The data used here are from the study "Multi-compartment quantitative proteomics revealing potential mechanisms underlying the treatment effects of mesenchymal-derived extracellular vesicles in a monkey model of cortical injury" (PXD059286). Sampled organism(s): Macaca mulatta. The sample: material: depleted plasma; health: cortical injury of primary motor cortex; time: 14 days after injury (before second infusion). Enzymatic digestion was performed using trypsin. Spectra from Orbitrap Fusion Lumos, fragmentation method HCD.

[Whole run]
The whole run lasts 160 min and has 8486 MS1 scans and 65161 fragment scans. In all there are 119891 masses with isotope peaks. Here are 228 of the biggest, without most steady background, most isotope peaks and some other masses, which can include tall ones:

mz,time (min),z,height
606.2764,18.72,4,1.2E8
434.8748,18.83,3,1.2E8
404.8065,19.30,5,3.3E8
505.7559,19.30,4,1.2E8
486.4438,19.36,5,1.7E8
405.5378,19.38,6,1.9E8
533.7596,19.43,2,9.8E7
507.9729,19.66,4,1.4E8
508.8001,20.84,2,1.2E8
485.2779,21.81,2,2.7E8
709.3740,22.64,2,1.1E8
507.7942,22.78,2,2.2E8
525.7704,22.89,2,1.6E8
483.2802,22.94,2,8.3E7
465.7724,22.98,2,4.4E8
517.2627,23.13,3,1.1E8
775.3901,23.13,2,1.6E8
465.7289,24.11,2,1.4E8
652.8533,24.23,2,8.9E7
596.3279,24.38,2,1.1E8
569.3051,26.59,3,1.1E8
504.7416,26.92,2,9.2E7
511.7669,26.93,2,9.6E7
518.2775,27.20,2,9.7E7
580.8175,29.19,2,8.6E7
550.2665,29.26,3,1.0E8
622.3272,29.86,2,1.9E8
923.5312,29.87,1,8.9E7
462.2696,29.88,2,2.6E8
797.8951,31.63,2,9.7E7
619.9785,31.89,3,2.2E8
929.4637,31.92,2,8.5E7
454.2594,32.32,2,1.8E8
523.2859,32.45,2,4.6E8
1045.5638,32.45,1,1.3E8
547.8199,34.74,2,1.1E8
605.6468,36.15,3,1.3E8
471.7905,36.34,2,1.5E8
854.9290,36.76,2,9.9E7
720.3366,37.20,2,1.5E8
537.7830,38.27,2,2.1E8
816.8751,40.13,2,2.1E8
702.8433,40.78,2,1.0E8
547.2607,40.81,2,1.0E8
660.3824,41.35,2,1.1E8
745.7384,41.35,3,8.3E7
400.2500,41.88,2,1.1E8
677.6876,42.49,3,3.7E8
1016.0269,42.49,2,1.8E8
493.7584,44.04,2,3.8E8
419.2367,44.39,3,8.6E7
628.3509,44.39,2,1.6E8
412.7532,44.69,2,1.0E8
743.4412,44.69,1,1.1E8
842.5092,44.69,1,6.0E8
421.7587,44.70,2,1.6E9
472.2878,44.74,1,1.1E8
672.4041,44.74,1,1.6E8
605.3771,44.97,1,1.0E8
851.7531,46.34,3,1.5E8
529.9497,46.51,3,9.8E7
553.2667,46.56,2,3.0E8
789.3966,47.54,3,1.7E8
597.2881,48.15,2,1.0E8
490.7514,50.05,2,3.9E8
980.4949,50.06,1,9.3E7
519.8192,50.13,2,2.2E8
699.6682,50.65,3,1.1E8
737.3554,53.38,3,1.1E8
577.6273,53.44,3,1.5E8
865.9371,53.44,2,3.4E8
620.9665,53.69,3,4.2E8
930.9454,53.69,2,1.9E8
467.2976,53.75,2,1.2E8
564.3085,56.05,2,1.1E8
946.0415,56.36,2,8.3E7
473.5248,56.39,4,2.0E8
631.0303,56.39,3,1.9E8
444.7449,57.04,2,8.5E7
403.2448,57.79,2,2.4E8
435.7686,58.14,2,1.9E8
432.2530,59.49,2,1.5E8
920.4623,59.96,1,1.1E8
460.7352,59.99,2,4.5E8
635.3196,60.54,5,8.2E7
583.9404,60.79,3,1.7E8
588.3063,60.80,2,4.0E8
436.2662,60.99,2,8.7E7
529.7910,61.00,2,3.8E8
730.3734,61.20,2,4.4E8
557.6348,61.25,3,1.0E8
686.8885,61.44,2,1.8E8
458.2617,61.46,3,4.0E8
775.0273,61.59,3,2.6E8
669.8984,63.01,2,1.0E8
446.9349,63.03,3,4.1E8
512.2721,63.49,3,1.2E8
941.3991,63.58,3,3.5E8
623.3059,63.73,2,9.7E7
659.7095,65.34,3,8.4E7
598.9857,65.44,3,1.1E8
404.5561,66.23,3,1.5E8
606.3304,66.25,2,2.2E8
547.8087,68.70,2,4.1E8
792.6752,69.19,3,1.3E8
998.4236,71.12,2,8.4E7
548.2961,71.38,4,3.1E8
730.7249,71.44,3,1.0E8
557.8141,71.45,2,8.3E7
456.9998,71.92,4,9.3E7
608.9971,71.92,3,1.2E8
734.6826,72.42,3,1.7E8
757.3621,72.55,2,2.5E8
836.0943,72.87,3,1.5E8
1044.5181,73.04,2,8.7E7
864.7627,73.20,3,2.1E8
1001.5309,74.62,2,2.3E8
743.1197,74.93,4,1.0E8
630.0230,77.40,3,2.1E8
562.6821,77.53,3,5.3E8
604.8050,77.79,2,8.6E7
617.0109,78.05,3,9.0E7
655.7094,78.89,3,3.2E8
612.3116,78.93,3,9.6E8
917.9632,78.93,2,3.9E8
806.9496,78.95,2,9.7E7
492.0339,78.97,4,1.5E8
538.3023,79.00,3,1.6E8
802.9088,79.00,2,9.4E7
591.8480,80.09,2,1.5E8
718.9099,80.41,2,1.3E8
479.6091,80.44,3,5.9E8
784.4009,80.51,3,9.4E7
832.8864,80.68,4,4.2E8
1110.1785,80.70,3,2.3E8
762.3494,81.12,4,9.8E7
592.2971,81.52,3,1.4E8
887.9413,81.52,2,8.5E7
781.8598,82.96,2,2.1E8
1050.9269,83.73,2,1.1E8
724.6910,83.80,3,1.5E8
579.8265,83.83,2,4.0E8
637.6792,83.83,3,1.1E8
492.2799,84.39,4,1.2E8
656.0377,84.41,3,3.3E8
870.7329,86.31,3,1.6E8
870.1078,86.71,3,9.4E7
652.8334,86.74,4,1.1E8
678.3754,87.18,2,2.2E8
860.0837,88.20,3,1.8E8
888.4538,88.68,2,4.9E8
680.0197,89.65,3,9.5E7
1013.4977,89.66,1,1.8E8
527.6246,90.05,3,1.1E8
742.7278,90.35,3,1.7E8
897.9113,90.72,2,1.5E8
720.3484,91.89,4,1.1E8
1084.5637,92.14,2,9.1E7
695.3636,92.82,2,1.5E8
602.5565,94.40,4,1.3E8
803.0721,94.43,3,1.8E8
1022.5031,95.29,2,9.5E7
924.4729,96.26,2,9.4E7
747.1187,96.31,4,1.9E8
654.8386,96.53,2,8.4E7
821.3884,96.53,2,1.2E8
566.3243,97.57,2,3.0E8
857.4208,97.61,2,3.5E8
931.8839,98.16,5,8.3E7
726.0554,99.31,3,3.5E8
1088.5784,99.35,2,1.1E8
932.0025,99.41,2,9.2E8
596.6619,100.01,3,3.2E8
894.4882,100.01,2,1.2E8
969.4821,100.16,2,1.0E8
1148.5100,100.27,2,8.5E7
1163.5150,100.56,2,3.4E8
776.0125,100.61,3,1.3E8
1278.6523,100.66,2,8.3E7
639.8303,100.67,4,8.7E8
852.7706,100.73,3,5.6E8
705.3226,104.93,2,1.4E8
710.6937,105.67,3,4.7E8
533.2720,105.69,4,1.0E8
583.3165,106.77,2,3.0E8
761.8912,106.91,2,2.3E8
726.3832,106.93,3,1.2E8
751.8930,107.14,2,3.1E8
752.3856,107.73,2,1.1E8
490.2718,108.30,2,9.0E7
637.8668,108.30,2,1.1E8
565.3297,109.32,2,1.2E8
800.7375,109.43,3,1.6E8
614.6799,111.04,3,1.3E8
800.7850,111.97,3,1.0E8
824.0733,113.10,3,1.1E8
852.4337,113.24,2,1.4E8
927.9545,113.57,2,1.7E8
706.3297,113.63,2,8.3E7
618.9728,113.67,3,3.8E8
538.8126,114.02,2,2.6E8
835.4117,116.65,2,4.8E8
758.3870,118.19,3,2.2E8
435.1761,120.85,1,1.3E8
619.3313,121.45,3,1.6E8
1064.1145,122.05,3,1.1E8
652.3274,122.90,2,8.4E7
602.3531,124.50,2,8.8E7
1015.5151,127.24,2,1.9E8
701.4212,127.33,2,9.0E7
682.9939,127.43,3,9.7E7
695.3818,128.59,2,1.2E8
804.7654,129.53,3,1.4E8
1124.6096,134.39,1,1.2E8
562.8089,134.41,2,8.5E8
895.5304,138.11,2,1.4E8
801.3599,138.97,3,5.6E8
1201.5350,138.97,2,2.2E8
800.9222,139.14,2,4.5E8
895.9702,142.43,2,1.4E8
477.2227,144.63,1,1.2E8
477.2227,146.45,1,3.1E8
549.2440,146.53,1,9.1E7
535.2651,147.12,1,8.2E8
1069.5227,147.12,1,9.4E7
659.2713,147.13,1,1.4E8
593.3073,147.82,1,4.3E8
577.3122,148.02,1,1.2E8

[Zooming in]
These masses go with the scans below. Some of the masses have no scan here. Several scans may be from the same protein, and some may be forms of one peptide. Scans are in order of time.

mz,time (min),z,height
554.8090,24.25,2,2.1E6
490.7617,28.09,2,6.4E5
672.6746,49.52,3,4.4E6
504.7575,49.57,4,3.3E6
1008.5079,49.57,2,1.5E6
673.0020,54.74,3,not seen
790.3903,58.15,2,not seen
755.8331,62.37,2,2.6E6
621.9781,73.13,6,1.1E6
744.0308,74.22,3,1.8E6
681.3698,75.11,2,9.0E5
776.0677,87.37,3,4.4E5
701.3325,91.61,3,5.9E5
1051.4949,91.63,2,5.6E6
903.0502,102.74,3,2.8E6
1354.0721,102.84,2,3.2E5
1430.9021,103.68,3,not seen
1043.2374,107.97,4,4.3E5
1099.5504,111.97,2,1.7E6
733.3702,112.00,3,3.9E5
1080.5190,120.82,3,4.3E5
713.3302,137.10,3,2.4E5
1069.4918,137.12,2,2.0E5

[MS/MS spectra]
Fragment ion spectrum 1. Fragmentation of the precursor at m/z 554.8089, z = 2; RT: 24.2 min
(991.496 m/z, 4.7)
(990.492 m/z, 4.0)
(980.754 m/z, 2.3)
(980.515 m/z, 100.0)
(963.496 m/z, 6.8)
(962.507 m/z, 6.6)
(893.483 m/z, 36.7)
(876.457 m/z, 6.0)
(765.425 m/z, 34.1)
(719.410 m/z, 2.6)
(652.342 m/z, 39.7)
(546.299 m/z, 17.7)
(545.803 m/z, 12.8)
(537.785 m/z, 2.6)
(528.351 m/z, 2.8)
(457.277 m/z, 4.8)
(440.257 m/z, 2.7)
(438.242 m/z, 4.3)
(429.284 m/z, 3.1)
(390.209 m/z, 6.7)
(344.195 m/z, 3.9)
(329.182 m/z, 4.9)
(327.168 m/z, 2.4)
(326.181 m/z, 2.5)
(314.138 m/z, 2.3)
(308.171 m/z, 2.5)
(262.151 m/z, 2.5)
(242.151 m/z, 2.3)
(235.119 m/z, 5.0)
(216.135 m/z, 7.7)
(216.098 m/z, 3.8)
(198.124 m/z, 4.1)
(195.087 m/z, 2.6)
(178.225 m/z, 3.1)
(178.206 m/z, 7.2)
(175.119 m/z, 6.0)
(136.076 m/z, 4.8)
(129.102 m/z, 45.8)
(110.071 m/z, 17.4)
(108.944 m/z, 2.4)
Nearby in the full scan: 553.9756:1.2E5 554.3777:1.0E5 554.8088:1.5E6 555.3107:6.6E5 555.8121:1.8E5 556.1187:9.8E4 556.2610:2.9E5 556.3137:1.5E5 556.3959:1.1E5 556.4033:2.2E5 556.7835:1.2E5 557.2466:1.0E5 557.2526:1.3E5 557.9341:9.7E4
Marked peaks:
m/z 175.119: y(1) +R
m/z 262.151: y(2) +S
m/z 390.209: y(3) +Q
m/z 652.342: y(5) +VY
m/z 765.425: y(6) +L
m/z 893.483: y(7) +Q
m/z 980.515: y(8) +S
m/z 216.135: b(2) +KS
m/z 344.195: b(3) +Q
m/z 457.277: b(4) +L
m/z 719.410: b(6) +VY
m/z 876.457: y(7)-NH3
m/z 438.242: y(7)-H2O(2+)
m/z 962.507: y(8)-H2O
m/z 963.496: y(8)-NH3
m/z 198.124: b(2)-H2O
m/z 326.181: b(3)-H2O
m/z 327.168: b(3)-NH3
m/z 429.284: a(4)
m/z 545.803: parent-H2O(2+)
m/z 546.299: parent-NH3(2+)
m/z 216.098: int(SQ)
m/z 242.151: int(QL)
m/z 329.182: int(SQL)
m/z 136.076: Imm-Y
Peptide matches:
* KSQLVYQSR [0.99]
Source protein: Galectin-3-binding protein (EGK_09048, G7NH09)

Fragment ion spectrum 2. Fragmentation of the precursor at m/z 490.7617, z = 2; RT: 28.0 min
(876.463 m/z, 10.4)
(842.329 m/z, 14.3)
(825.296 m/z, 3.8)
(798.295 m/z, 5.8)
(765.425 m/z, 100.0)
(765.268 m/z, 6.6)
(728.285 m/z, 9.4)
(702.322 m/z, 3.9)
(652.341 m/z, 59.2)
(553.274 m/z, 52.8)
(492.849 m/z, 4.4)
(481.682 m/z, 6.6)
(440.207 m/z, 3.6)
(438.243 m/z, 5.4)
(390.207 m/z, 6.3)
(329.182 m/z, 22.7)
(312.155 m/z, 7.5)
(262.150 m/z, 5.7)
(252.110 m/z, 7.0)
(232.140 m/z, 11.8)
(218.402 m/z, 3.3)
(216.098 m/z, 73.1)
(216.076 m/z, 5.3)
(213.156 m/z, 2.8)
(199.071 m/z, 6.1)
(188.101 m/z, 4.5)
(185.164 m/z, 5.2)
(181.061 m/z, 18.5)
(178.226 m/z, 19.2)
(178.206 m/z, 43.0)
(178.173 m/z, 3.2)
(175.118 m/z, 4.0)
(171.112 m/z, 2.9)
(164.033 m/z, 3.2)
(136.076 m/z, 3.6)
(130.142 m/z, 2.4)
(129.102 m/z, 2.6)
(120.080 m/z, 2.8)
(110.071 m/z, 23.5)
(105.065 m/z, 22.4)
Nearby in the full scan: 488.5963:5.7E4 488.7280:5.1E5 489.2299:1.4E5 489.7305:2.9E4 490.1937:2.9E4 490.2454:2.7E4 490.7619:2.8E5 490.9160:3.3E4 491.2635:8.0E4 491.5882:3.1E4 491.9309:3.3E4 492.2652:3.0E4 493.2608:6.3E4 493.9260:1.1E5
Relative to scan 1, the neutral mass is about 128.09 Da lighter. Recurring here: scan 1's y(1), y(2), y(3), y(5) and y(6). Moved by the same mass: scan 1's b(3) to 216.098 (b(2) here), b(4) to 329.182 (b(3) here).
Marked peaks:
m/z 175.118: y(1) +R
m/z 262.150: y(2) +S
m/z 390.207: y(3) +Q
m/z 553.274: y(4) +Y
m/z 652.341: y(5) +V
m/z 765.425: y(6) +L
m/z 216.098: b(2) +SQ
m/z 329.182: b(3) +L
m/z 876.463: y(7)-NH3
m/z 438.243: y(7)-H2O(2+)
m/z 199.071: b(2)-NH3
m/z 312.155: b(3)-NH3
m/z 188.101: a(2)
m/z 136.076: Imm-Y
Peptide matches:
* SQLVYQSR [0.99]
Source protein: Galectin-3-binding protein (EGK_09048, G7NH09)

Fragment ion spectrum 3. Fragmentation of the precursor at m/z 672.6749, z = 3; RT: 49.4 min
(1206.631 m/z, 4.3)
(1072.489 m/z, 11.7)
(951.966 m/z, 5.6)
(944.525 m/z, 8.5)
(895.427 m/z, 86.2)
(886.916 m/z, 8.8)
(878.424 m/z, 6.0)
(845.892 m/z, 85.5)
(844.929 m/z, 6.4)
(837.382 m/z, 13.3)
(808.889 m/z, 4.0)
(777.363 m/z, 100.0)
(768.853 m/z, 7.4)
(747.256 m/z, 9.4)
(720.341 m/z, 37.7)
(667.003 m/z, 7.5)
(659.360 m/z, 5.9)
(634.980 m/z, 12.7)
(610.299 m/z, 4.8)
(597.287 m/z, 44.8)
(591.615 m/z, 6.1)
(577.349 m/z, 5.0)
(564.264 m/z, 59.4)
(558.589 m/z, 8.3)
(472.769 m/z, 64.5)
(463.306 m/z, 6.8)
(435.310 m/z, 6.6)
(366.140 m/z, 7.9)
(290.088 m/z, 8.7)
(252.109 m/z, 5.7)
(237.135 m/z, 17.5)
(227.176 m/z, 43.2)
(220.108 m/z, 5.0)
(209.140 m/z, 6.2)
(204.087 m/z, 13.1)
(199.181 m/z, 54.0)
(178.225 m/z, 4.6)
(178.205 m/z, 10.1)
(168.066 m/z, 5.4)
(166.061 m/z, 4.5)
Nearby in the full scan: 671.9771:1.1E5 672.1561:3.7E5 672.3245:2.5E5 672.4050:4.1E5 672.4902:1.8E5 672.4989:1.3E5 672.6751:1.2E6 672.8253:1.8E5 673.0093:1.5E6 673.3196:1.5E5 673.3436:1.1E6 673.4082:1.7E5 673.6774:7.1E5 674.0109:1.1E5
Marked peaks:
m/z 944.525: y(8)
m/z 472.769: y(8)(2+)
m/z 610.299: y(10)(2+) +C[+57.0215]D
m/z 720.341: y(12)(2+) +GY
m/z 777.363: y(13)(2+) +N
m/z 845.892: y(14)(2+) +H
m/z 564.264: y(14)(3+)
m/z 895.427: y(15)(2+) +V
m/z 597.287: y(15)(3+)
m/z 951.966: y(16)(2+) +I
m/z 634.980: y(16)(3+)
m/z 227.176: b(2) +LI
m/z 463.306: b(4) +VH
m/z 577.349: b(5) +N
m/z 1072.489: b(9)
m/z 768.853: y(13)-NH3(2+)
m/z 837.382: y(14)-NH3(2+)
m/z 886.916: y(15)-NH3(2+)
m/z 199.181: a(2)
m/z 435.310: a(4)
m/z 667.003: parent-NH3(3+)
m/z 209.140: int(VH-CO)
m/z 237.135: int(VH)
m/z 252.109: int(HN)
Peptide matches:
* LIVHNGYC[+57.0215]DGRSERNLL [0.90]
Source protein: Retinol-binding protein 4 (RBP4, F7GF01)

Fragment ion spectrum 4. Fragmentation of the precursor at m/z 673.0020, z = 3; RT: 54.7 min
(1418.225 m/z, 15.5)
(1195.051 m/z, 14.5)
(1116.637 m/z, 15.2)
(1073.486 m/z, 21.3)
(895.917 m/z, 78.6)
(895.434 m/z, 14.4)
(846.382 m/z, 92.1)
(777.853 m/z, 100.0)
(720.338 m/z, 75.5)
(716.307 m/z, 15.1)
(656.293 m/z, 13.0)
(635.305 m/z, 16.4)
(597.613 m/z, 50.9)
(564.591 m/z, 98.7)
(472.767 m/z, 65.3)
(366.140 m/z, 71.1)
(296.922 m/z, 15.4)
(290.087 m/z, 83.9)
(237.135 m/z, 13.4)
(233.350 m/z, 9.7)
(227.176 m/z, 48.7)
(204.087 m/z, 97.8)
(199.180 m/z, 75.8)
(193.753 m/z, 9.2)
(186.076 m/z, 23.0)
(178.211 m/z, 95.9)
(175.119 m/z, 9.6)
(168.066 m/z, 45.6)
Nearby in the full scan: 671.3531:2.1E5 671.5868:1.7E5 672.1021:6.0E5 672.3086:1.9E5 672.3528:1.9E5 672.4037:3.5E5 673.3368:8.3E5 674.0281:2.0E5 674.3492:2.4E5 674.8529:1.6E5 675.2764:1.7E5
Against scan 3, the neutral mass is about 0.98 Da heavier. Recurring here: that scan's b(2), y(8)(2+) and y(12)(2+). Moved by the same mass, divided by the ion's charge: that scan's y(13)(2+) to 777.853, y(14)(2+) to 846.382, y(14)(3+) to 564.591, y(15)(2+) to 895.917, y(15)(3+) to 597.613.
Marked peaks:
m/z 472.767: y(8)(2+)
m/z 720.338: y(12)(2+)
m/z 777.853: y(13)(2+) +N[+0.9840]
m/z 846.382: y(14)(2+) +H
m/z 564.591: y(14)(3+)
m/z 895.917: y(15)(2+) +V
m/z 597.613: y(15)(3+)
m/z 635.305: y(16)(3+) +I
m/z 227.176: b(2) +LI
m/z 199.180: a(2)
m/z 237.135: int(VH)
Peptide matches:
* LIVHN[+0.9840]GYC[+57.0215]DGRSERNLL [0.90]
Source protein: Retinol-binding protein 4 (RBP4, F7GF01)

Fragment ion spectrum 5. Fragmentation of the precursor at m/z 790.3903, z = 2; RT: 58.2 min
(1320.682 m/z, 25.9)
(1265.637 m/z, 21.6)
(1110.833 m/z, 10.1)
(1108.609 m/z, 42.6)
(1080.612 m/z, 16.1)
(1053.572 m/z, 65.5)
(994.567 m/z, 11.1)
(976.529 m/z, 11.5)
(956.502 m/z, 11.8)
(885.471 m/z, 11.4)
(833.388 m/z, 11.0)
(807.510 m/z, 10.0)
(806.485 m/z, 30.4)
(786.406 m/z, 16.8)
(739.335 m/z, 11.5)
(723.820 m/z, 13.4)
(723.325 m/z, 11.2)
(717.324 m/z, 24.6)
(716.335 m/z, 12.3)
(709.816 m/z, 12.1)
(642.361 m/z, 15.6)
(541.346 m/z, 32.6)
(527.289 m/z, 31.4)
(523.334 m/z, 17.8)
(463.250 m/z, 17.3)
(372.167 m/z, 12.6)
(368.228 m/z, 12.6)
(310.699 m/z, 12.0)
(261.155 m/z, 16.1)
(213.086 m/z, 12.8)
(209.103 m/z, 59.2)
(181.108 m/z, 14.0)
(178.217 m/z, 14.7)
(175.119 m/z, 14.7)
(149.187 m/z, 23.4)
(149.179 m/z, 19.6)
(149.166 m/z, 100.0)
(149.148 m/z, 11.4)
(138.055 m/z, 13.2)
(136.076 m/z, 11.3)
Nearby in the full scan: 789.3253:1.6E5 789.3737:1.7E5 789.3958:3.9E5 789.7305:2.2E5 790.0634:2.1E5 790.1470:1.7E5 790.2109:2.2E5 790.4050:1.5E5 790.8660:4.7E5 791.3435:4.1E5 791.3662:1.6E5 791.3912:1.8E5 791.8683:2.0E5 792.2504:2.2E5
Marked peaks: no assignments
Peptide matches: unidentified

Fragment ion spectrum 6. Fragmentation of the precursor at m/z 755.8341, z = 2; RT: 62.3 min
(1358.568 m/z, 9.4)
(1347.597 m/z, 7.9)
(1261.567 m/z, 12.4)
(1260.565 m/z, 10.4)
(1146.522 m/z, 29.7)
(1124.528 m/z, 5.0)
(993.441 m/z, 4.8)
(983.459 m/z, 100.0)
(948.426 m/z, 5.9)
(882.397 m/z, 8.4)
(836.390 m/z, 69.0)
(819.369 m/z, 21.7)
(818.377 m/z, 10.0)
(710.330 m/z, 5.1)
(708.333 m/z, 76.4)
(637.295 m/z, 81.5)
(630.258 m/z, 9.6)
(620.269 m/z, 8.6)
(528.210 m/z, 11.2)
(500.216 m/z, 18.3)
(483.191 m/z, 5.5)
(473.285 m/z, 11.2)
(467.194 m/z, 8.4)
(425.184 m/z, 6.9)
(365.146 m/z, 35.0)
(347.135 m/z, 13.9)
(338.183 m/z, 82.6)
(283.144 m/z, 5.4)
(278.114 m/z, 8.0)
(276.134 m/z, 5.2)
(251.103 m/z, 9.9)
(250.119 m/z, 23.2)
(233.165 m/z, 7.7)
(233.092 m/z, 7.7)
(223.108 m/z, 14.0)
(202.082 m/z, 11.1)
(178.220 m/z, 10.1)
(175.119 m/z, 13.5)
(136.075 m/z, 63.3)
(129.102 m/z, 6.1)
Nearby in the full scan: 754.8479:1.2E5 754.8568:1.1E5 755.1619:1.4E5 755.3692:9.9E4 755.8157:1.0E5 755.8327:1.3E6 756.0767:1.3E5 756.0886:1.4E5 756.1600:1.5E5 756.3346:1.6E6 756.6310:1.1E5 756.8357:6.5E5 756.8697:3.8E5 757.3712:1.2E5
Marked peaks:
m/z 175.119: y(1) +R
m/z 338.183: y(2) +Y
m/z 637.295: y(5) +PSD
m/z 708.333: y(6) +A
m/z 836.390: y(7) +Q
m/z 983.459: y(8) +F
m/z 1146.522: y(9) +Y
m/z 1260.565: y(10) +N
m/z 1347.597: y(11) +S
m/z 251.103: b(2) +YS
m/z 365.146: b(3) +N
m/z 528.210: b(4) +Y
m/z 620.269: y(5)-NH3
m/z 818.377: y(7)-H2O
m/z 819.369: y(7)-NH3
m/z 233.092: b(2)-H2O
m/z 347.135: b(3)-H2O
m/z 223.108: a(2)
m/z 500.216: a(4)
m/z 202.082: int(SN)
m/z 250.119: int(NY-CO)
m/z 276.134: int(FQ)
m/z 278.114: int(NY)
m/z 425.184: int(NYF)
m/z 136.075: Imm-Y
m/z 1261.567: y(10) 13C
Peptide matches:
* YSNYFQAPSDYR [0.99]
Source protein: Galectin-3-binding protein (EGK_09048, G7NH09)

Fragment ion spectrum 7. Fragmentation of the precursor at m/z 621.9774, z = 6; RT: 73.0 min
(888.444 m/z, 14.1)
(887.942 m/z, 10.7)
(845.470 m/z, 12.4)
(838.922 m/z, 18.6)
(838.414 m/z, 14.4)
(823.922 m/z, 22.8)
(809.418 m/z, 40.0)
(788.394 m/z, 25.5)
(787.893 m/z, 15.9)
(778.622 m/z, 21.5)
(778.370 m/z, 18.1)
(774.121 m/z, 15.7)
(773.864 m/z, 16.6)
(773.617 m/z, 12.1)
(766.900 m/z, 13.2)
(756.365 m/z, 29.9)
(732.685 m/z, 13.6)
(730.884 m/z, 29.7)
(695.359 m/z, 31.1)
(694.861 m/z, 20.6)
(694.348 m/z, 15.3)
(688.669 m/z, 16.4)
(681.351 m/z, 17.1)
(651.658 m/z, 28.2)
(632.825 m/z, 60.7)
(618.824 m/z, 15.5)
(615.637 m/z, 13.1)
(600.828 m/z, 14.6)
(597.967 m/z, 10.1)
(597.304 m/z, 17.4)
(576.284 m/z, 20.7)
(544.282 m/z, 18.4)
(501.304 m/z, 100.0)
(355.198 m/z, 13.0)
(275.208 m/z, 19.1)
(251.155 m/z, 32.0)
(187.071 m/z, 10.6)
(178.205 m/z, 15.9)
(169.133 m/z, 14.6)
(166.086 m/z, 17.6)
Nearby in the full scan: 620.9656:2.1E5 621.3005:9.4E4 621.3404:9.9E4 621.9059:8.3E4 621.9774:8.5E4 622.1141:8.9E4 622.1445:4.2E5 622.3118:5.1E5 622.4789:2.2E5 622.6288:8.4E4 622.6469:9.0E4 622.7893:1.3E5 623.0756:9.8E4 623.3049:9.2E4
Marked peaks: no assignments
Peptide matches: no peptide assigned

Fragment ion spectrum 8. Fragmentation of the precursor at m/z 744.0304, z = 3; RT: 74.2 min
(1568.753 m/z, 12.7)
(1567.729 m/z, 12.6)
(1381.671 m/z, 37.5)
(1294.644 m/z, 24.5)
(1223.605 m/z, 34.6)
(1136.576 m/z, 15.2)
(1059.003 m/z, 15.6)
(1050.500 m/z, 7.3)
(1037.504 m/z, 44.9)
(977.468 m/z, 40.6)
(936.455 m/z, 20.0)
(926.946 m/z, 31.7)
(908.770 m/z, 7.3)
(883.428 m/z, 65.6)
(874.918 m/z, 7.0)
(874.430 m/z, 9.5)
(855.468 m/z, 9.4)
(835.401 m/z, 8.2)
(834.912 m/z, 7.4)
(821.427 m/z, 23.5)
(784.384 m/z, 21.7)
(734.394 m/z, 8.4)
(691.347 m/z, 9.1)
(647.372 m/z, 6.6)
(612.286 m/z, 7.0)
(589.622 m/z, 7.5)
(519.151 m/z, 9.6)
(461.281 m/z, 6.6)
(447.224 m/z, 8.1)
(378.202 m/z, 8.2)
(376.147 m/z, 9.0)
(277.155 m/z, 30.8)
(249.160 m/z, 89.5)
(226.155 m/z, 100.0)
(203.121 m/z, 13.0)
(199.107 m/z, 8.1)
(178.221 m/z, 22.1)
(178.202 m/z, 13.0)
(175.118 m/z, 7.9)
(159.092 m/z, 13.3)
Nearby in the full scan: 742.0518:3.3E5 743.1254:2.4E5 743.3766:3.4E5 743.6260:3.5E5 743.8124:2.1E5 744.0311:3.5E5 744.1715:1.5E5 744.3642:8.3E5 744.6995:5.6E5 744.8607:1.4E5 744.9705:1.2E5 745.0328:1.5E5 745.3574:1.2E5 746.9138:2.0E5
Marked peaks:
m/z 461.281: y(4)
m/z 647.372: y(5) +W
m/z 734.394: y(6) +S
m/z 821.427: y(7) +S
m/z 1037.504: y(9) +TD
m/z 1136.576: y(10) +V
m/z 1223.605: y(11) +S
m/z 1381.671: y(13) +SA
m/z 691.347: y(13)(2+)
m/z 1567.729: y(14) +W
m/z 784.384: y(14)(2+)
m/z 834.912: y(15)(2+) +T
m/z 883.428: y(16)(2+) +P
m/z 926.946: y(17)(2+) +S
m/z 977.468: y(18)(2+) +T
m/z 1059.003: y(19)(2+) +Y
m/z 277.155: b(2) +IY
m/z 378.202: b(3) +T
m/z 936.455: b(8)
m/z 1294.644: b(12)
m/z 874.430: y(16)-H2O(2+)
m/z 874.918: y(16)-NH3(2+)
m/z 1050.500: y(19)-NH3(2+)
m/z 447.224: b(4)-H2O
m/z 249.160: a(2)
m/z 199.107: int(PT)
m/z 159.092: Imm-W
Peptide matches:
* IYTSPTWSASVTDSSWSARK [0.99]
Source protein: Galectin-3-binding protein (EGK_09048, G7NH09)

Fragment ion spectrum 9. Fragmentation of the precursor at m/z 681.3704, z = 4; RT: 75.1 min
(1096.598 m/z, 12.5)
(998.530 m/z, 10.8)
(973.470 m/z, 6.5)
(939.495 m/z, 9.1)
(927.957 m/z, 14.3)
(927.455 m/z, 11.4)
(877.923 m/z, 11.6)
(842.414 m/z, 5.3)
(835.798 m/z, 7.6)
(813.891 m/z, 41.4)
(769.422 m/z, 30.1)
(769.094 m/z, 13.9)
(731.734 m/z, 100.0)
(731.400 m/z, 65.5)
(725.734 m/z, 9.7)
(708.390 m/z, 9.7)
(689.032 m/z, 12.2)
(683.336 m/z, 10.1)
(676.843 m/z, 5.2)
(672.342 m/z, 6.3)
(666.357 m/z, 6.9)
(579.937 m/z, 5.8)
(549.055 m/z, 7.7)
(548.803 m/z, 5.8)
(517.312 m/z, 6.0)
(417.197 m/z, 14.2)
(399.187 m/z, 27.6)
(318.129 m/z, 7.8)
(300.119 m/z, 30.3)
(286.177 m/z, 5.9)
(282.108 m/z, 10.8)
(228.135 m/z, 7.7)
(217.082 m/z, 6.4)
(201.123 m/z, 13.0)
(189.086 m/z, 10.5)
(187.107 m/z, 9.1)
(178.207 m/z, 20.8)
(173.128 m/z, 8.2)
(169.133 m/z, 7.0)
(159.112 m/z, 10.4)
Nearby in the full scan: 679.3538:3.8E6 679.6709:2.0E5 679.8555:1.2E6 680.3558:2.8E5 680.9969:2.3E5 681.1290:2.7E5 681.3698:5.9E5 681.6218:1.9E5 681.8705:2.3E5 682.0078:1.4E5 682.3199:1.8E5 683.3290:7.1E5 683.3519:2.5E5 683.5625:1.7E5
Marked peaks:
m/z 517.312: y(4)
m/z 939.495: y(8)
m/z 708.390: y(12)(2+)
m/z 998.530: y(17)(2+)
m/z 1096.598: y(19)(2+) +PV
m/z 731.400: y(19)(3+)
m/z 769.094: y(20)(3+) +I
m/z 835.798: y(22)(3+) +TV
m/z 217.082: b(2) +DT
m/z 318.129: b(3) +T
m/z 417.197: b(4) +V
m/z 300.119: b(3)-H2O
m/z 399.187: b(4)-H2O
m/z 189.086: a(2)
m/z 731.734: y(19)(3+) 13C
m/z 769.422: y(20)(3+) 13C
Peptide matches:
* DTTVIPVSKEHVTVYLGLHDVRDK isolated at M+1 [0.90]
Source protein: Mannan-binding lectin serine protease 1 (MASP1, F7HR39)

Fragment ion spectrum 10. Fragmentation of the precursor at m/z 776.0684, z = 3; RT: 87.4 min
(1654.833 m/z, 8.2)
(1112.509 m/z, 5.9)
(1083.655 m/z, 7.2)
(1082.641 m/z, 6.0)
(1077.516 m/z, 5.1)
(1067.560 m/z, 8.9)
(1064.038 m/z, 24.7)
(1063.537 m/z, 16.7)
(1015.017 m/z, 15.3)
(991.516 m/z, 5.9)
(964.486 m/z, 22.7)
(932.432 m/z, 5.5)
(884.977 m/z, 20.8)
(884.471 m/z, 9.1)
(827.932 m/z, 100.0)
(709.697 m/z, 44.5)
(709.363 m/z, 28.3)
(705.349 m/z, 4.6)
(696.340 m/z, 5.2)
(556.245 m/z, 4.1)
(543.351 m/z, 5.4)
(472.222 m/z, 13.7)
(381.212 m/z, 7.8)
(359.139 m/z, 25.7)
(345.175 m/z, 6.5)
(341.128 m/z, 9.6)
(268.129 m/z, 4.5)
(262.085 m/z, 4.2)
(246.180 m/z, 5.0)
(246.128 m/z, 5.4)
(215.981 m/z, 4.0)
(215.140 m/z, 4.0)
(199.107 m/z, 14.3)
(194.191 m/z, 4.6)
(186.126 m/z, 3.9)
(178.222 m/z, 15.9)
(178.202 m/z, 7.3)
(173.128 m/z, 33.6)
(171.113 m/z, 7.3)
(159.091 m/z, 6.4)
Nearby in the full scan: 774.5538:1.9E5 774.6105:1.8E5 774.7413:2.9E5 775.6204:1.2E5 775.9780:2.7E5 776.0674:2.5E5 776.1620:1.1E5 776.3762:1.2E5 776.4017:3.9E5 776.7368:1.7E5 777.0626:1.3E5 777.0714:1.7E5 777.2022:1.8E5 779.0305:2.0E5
Marked peaks:
m/z 246.180: y(2) +VK
m/z 543.351: y(5) +PSL
m/z 1083.655: y(10)
m/z 1654.833: y(15)
m/z 827.932: y(15)(2+)
m/z 884.471: y(16)(2+) +L
m/z 964.486: y(17)(2+) +C[+57.0215]
m/z 1015.017: y(18)(2+) +T
m/z 1063.537: y(19)(2+) +P
m/z 709.363: y(19)(3+)
m/z 215.140: y(4)-NH3(2+)
m/z 381.212: b(4)-H2O
m/z 932.432: b(17)-NH3(2+)
m/z 173.128: a(2)
m/z 171.113: int(PT-CO)
m/z 199.107: int(PT)
m/z 262.085: int(TC[+57.0215])
m/z 341.128: int(PTC[+57.0215]-H2O)
m/z 359.139: int(PTC[+57.0215])
m/z 472.222: int(LPTC[+57.0215])
m/z 709.697: y(19)(3+) 13C
m/z 1064.038: y(19)(2+) 13C
Peptide matches:
* SLPTC[+57.0215]LPEC[+57.0215]GQPSRSLPSLVK [0.90]
Source protein: Mannan-binding lectin serine protease 1 (MASP1, F7HR39)

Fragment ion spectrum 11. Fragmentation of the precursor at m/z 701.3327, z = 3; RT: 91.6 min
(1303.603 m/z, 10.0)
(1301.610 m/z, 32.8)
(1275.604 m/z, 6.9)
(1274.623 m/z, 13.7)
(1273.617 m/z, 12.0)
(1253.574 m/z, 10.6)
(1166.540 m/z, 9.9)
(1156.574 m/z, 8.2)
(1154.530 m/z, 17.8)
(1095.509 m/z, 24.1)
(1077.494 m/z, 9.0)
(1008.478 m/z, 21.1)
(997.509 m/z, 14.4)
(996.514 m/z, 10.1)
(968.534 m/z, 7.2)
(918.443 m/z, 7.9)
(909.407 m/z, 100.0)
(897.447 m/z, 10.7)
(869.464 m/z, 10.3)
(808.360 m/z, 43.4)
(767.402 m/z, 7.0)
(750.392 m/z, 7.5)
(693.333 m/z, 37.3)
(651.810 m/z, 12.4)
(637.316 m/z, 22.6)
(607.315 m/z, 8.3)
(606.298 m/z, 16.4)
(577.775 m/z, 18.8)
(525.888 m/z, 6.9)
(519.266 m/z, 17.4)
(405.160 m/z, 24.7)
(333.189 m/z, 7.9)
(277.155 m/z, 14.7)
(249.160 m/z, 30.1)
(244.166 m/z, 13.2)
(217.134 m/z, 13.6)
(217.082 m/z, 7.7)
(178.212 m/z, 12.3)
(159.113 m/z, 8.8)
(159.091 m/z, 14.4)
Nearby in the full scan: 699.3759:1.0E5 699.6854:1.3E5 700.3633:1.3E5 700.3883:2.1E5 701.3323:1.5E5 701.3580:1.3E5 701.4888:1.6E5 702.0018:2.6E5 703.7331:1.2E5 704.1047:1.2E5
Relative to scan 8, this peptide measures about 128.09 Da lighter. Shared peaks include scan 8's b(2). Shifted by that mass: that scan's y(4) to 333.189 (y(3) here), y(6) to 606.298 (y(5) here), y(7) to 693.333 (y(6) here), y(9) to 909.407 (y(8) here), y(10) to 1008.478 (y(9) here).
Marked peaks:
m/z 333.189: y(3) +SAR
m/z 519.266: y(4) +W
m/z 606.298: y(5) +S
m/z 693.333: y(6) +S
m/z 808.360: y(7) +D
m/z 909.407: y(8) +T
m/z 1008.478: y(9) +V
m/z 1095.509: y(10) +S
m/z 1166.540: y(11) +A
m/z 1253.574: y(12) +S
m/z 277.155: b(2) +IY
m/z 1077.494: y(10)-H2O
m/z 918.443: b(8)-H2O
m/z 249.160: a(2)
m/z 217.082: int(TD)
m/z 159.091: Imm-W
Peptide matches:
* IYTSPTWSASVTDSSWSAR [0.99]
Source protein: Galectin-3-binding protein (EGK_09048, G7NH09)

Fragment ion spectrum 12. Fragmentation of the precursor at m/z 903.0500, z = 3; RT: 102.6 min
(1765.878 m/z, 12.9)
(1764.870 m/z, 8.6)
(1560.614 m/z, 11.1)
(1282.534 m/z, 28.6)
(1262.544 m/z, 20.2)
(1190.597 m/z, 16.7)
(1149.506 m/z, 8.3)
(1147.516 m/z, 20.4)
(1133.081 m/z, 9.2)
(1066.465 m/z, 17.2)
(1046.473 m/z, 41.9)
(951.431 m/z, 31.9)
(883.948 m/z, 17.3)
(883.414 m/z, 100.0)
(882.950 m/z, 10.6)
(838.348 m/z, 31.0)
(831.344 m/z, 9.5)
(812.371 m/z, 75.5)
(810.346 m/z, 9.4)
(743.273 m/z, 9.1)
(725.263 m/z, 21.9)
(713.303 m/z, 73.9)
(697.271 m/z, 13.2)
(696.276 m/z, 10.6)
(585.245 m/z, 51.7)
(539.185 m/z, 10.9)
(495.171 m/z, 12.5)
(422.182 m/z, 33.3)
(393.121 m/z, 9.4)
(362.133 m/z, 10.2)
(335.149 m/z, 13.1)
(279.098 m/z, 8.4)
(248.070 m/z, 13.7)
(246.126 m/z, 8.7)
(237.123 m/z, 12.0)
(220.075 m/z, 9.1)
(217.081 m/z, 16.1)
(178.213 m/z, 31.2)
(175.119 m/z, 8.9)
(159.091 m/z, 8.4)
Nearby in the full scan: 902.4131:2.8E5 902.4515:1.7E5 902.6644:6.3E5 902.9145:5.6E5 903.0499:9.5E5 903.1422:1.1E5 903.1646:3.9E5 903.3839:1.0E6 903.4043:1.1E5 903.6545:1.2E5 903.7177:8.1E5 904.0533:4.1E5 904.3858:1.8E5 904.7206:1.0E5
Marked peaks:
m/z 175.119: y(1) +R
m/z 335.149: y(2) +C[+57.0215]
m/z 422.182: y(3) +S
m/z 585.245: y(4) +Y
m/z 713.303: y(5) +Q
m/z 812.371: y(6) +V
m/z 883.414: y(7) +A
m/z 1046.473: y(8) +Y
m/z 1147.516: y(9) +T
m/z 1262.544: y(10) +D
m/z 539.185: b(5)
m/z 725.263: b(6) +W
m/z 838.348: b(7) +I
m/z 951.431: b(8) +I
m/z 1066.465: b(9) +D
m/z 1282.534: b(11) +TD
m/z 1560.614: b(13) +YD
m/z 831.344: b(14)(2+) +T
m/z 696.276: y(5)-NH3
m/z 1149.506: b(10)-H2O
m/z 697.271: a(6)
m/z 217.081: int(DT)
m/z 220.075: int(SC[+57.0215]-CO)
m/z 248.070: int(SC[+57.0215])
m/z 279.098: int(DY)
m/z 495.171: int(DTDY)
m/z 159.091: Imm-W
Peptide matches:
* GNDDHWIIDTDYDTYAVQYSC[+57.0215]R [0.99]
Source protein: Retinol-binding protein 4 (RBP4, F7GF01)

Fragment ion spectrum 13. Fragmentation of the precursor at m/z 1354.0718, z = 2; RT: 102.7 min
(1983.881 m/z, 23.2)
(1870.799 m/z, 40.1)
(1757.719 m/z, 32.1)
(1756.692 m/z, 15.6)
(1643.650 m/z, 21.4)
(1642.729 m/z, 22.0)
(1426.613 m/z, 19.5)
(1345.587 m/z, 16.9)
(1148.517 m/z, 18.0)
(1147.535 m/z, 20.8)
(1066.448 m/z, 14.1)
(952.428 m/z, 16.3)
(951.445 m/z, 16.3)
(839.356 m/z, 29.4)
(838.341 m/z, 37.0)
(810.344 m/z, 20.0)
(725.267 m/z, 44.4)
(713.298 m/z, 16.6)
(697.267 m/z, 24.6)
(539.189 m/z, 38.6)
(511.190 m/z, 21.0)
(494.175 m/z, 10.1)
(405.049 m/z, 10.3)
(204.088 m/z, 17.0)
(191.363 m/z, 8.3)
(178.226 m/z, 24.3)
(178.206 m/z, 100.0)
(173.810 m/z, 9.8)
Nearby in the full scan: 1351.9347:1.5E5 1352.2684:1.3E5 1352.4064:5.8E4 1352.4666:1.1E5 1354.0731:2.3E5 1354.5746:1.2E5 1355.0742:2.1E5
Same neutral mass as scan 12, in a different charge state and at about the same time. Shared peaks include scan 12's b(5), b(6), b(7), b(8), b(9), y(5) and y(9).
Marked peaks:
m/z 713.298: y(5)
m/z 1147.535: y(9)
m/z 1756.692: y(14)
m/z 539.189: b(5)
m/z 725.267: b(6) +W
m/z 838.341: b(7) +I
m/z 951.445: b(8) +I
m/z 1066.448: b(9) +D
m/z 1643.650: b(14)-H2O
m/z 511.190: a(5)
m/z 697.267: a(6)
Peptide matches:
* GNDDHWIIDTDYDTYAVQYSC[+57.0215]R [0.90]
Source protein: Retinol-binding protein 4 (RBP4, F7GF01)

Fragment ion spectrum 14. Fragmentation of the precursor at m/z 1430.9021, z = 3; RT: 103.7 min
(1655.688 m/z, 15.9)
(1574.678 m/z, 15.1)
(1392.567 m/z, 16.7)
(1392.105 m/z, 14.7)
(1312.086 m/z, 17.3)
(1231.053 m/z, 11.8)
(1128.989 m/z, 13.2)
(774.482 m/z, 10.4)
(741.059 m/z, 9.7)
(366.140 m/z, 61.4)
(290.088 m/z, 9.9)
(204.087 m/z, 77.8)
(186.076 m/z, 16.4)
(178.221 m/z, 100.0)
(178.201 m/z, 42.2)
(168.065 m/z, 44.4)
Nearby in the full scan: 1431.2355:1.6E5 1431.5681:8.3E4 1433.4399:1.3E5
Marked peaks: no assignments
Peptide matches: no confident match

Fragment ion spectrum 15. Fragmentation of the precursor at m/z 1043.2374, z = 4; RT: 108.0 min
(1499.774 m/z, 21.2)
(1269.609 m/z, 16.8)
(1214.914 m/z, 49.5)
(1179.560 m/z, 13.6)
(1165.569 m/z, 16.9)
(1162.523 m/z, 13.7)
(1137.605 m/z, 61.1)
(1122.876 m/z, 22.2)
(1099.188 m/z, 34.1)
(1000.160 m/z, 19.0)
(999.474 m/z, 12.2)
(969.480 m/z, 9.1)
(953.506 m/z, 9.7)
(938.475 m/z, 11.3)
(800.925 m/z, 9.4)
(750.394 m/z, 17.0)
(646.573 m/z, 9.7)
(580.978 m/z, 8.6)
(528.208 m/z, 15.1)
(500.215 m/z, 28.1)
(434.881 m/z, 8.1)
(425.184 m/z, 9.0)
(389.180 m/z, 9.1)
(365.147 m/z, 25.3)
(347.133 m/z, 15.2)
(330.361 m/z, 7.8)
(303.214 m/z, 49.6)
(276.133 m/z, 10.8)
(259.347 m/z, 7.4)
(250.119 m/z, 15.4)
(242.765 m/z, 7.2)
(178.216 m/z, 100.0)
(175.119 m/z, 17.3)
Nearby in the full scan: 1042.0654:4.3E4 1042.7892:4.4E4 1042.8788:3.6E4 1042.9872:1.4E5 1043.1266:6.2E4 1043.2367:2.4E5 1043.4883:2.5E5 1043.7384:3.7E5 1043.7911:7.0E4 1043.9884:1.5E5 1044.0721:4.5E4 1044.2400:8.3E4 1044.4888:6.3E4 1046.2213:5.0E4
Marked peaks:
m/z 175.119: y(1) +R
m/z 303.214: y(2) +K
m/z 953.506: y(7)
m/z 1137.605: y(9) +PS
m/z 1499.774: y(12) +PQH
m/z 750.394: y(12)(2+)
m/z 800.925: y(13)(2+) +T
m/z 938.475: y(15)(2+) +FQ
m/z 999.474: y(23)(3+)
m/z 1099.188: y(26)(3+) +PSD
m/z 1122.876: y(27)(3+) +A
m/z 1165.569: y(28)(3+) +Q
m/z 365.147: b(3) +YSN
m/z 528.208: b(4) +Y
m/z 347.133: b(3)-H2O
m/z 500.215: a(4)
m/z 276.133: int(FQ)
m/z 389.180: int(PYQ)
m/z 425.184: int(NYF)
Peptide matches:
* YSNYFQAPSDYRYYPYQSFQTPQHPSFLFQDKR isolated at M+1 [0.90]
Source protein: Galectin-3-binding protein (EGK_09048, G7NH09)

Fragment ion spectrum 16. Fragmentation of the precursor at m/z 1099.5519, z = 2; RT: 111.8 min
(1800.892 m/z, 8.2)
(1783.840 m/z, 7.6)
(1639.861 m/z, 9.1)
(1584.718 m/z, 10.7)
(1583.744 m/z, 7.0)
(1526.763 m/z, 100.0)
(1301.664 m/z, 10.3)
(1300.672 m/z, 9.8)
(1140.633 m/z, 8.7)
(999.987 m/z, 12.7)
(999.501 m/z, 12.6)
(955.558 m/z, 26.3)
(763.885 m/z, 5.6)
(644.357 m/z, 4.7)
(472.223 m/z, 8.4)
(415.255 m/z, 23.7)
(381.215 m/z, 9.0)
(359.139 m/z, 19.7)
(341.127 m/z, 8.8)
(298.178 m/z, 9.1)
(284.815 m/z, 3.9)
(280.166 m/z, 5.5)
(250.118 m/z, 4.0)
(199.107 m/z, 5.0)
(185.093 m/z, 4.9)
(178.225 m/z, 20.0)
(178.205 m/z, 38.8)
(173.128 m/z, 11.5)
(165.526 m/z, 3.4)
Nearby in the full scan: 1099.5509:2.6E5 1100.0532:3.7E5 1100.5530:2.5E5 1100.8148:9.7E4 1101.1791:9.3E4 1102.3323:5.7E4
Compared with scan 10, the neutral mass is about 128.09 Da lighter. Shifted by that mass, divided by the ion's charge: scan 10's y(5) to 415.255 (y(4) here), y(10) to 955.558 (y(9) here), y(15) to 1526.763 (y(14) here), y(15)(2+) to 763.885 (y(14)(2+) here), y(19)(2+) to 999.501 (y(18)(2+) here).
Marked peaks:
m/z 415.255: y(4)
m/z 955.558: y(9)
m/z 1140.633: y(11) +GQ
m/z 1300.672: y(12) +C[+57.0215]
m/z 1526.763: y(14) +PE
m/z 763.885: y(14)(2+)
m/z 1639.861: y(15) +L
m/z 999.501: y(18)(2+) +PTC[+57.0215]
m/z 298.178: b(3) +SLP
m/z 1583.744: b(14)
m/z 1783.840: b(16) +SL
m/z 280.166: b(3)-H2O
m/z 381.215: b(4)-H2O
m/z 173.128: a(2)
m/z 185.093: int(PS)
m/z 199.107: int(PT)
m/z 341.127: int(PTC[+57.0215]-H2O)
m/z 359.139: int(PTC[+57.0215])
m/z 472.223: int(LPTC[+57.0215])
m/z 1301.664: y(12) 13C
Peptide matches:
* SLPTC[+57.0215]LPEC[+57.0215]GQPSRSLPSLV [0.90]
Source protein: Mannan-binding lectin serine protease 1 (MASP1, F7HR39)

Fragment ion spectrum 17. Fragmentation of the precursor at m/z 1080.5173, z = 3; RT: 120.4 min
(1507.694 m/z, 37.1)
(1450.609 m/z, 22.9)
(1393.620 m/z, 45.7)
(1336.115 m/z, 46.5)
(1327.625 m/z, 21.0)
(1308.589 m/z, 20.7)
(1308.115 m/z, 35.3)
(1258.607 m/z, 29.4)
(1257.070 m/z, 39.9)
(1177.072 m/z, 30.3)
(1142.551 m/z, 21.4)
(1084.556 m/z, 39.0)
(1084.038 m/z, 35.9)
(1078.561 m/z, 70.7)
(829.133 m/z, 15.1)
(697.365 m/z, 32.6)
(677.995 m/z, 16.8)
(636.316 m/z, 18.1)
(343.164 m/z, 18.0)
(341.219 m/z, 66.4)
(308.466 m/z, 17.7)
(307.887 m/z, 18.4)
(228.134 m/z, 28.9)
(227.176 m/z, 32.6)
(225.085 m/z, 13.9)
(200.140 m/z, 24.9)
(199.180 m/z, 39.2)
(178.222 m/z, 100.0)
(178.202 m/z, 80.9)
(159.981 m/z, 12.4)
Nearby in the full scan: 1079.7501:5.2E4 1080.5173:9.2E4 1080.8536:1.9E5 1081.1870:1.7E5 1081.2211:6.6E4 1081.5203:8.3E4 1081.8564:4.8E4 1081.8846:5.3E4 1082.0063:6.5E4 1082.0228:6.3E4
Marked peaks:
m/z 697.365: y(6)
m/z 1078.561: y(10)
m/z 1084.038: y(19)(2+)
m/z 1177.072: y(21)(2+) +AD
m/z 1257.070: y(22)(2+) +C[+57.0215]
m/z 1336.115: y(24)(2+) +GT
m/z 1393.620: y(25)(2+) +D
m/z 227.176: b(2) +LL
m/z 341.219: b(3) +N
m/z 1327.625: y(24)-NH3(2+)
m/z 199.180: a(2)
m/z 200.140: int(LN-CO)
m/z 228.134: int(LN)
m/z 343.164: int(NLD)
Peptide matches:
* LLNLDGTC[+57.0215]ADSYSFVFSRDPNGLPPEAQR [0.90]
Source protein: Retinol-binding protein 4 (RBP4, F7GF01)

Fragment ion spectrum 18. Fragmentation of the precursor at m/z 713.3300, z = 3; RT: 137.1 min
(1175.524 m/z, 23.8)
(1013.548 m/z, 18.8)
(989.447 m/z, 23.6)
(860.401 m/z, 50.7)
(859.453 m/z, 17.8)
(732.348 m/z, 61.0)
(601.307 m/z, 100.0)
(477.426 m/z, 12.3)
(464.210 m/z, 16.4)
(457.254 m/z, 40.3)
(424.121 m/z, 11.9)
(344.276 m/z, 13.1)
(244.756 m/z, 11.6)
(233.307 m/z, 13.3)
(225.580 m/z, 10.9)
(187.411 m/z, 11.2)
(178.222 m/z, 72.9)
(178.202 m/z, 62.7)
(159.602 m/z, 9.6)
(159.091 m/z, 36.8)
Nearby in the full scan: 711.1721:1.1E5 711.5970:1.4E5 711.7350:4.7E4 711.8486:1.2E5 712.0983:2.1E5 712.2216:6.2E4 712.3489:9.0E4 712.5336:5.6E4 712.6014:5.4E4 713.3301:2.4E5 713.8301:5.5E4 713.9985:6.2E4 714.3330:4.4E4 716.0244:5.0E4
Marked peaks:
m/z 457.254: y(4)
m/z 601.307: y(6) +GS
m/z 732.348: y(7) +M
m/z 860.401: y(8) +Q
m/z 989.447: y(9) +E
m/z 1175.524: y(10) +W
m/z 464.210: b(4)
m/z 159.091: Imm-W
Peptide matches:
* VSNYVDWVWEQMGSPQGR [0.90]
Source protein: Mannan-binding lectin serine protease 1 (MASP1, F7HR39)

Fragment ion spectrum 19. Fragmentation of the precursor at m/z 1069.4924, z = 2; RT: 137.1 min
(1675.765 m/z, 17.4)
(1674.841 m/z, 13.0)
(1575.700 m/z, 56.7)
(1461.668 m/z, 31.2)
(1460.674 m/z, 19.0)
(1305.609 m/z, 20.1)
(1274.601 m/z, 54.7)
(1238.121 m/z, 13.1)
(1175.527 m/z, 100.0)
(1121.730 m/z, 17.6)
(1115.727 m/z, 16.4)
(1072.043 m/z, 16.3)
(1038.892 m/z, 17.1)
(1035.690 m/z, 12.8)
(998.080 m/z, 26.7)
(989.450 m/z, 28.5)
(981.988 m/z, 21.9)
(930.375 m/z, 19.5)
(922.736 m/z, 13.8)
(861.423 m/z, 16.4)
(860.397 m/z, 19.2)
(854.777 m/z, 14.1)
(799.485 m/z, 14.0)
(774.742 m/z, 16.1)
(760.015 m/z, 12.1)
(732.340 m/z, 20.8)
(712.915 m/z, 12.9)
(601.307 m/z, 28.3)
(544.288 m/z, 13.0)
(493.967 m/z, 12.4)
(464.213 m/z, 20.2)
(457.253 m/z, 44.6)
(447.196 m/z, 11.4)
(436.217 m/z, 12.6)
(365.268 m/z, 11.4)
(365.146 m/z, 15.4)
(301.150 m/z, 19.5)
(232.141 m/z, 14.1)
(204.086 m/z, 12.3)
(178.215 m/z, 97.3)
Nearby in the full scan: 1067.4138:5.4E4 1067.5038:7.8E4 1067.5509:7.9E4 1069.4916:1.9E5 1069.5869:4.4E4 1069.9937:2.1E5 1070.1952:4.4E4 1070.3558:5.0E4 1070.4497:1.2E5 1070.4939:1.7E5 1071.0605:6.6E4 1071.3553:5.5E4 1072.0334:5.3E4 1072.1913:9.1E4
Same neutral mass as scan 18, in a different charge state and at about the same time. The peaks in common include scan 18's b(4), y(4), y(6), y(7), y(8), y(9) and y(10).
Marked peaks:
m/z 232.141: y(2) +GR
m/z 457.253: y(4) +PQ
m/z 544.288: y(5) +S
m/z 601.307: y(6) +G
m/z 732.340: y(7) +M
m/z 860.397: y(8) +Q
m/z 989.450: y(9) +E
m/z 1175.527: y(10) +W
m/z 1274.601: y(11) +V
m/z 1460.674: y(12) +W
m/z 1575.700: y(13) +D
m/z 301.150: b(3) +VSN
m/z 464.213: b(4) +Y
m/z 447.196: b(4)-NH3
m/z 436.217: a(4)
m/z 365.146: int(SNY)
m/z 1461.668: y(12) 13C
Peptide matches:
* VSNYVDWVWEQMGSPQGR [0.99]
Source protein: Mannan-binding lectin serine protease 1 (MASP1, F7HR39)

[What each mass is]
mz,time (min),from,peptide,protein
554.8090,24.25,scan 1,KSQLVYQSR,Galectin-3-binding protein (G7NH09)
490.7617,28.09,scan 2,SQLVYQSR,Galectin-3-binding protein (G7NH09)
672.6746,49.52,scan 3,LIVHNGYC[+57.0215]DGRSERNLL,RBP4
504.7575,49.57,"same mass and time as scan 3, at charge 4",LIVHNGYC[+57.0215]DGRSERNLL,RBP4
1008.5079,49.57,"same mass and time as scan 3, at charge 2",LIVHNGYC[+57.0215]DGRSERNLL,RBP4
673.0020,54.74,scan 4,LIVHN[+0.9840]GYC[+57.0215]DGRSERNLL,RBP4
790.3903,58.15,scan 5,unknown,-
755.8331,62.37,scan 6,YSNYFQAPSDYR,Galectin-3-binding protein (G7NH09)
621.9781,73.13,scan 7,unknown,-
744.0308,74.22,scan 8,IYTSPTWSASVTDSSWSARK,Galectin-3-binding protein (G7NH09)
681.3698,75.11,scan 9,DTTVIPVSKEHVTVYLGLHDVRDK isolated at M+1,MASP1
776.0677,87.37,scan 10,SLPTC[+57.0215]LPEC[+57.0215]GQPSRSLPSLVK,MASP1
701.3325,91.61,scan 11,IYTSPTWSASVTDSSWSAR,Galectin-3-binding protein (G7NH09)
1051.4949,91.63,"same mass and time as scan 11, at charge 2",IYTSPTWSASVTDSSWSAR,Galectin-3-binding protein (G7NH09)
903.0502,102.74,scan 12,GNDDHWIIDTDYDTYAVQYSC[+57.0215]R,RBP4
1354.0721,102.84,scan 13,GNDDHWIIDTDYDTYAVQYSC[+57.0215]R,RBP4
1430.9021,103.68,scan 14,unknown,-
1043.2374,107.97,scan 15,YSNYFQAPSDYRYYPYQSFQTPQHPSFLFQDKR isolated at M+1,Galectin-3-binding protein (G7NH09)
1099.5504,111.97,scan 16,SLPTC[+57.0215]LPEC[+57.0215]GQPSRSLPSLV,MASP1
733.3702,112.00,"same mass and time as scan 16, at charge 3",SLPTC[+57.0215]LPEC[+57.0215]GQPSRSLPSLV,MASP1
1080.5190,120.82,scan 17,LLNLDGTC[+57.0215]ADSYSFVFSRDPNGLPPEAQR,RBP4
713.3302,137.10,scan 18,VSNYVDWVWEQMGSPQGR,MASP1
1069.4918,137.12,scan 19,VSNYVDWVWEQMGSPQGR,MASP1

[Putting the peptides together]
- Scans 1, 2, 6, 8, 11 and 15: 6 peptides of Galectin-3-binding protein (EGK_09048, G7NH09). These scans cover residues 410-437 and 444-476 of its 586 residues.
- Scans 3, 4, 12, 13 and 17: 3 peptides of Retinol-binding protein 4 (RBP4, F7GF01). These scans cover residues 182-232 and 249-265 of its 265 residues.
- Scans 9, 10, 16, 18 and 19: 4 peptides of Mannan-binding lectin serine protease 1 (MASP1, F7HR39). These scans cover residues 453-473, 530-553 and 729-746 of its 753 residues.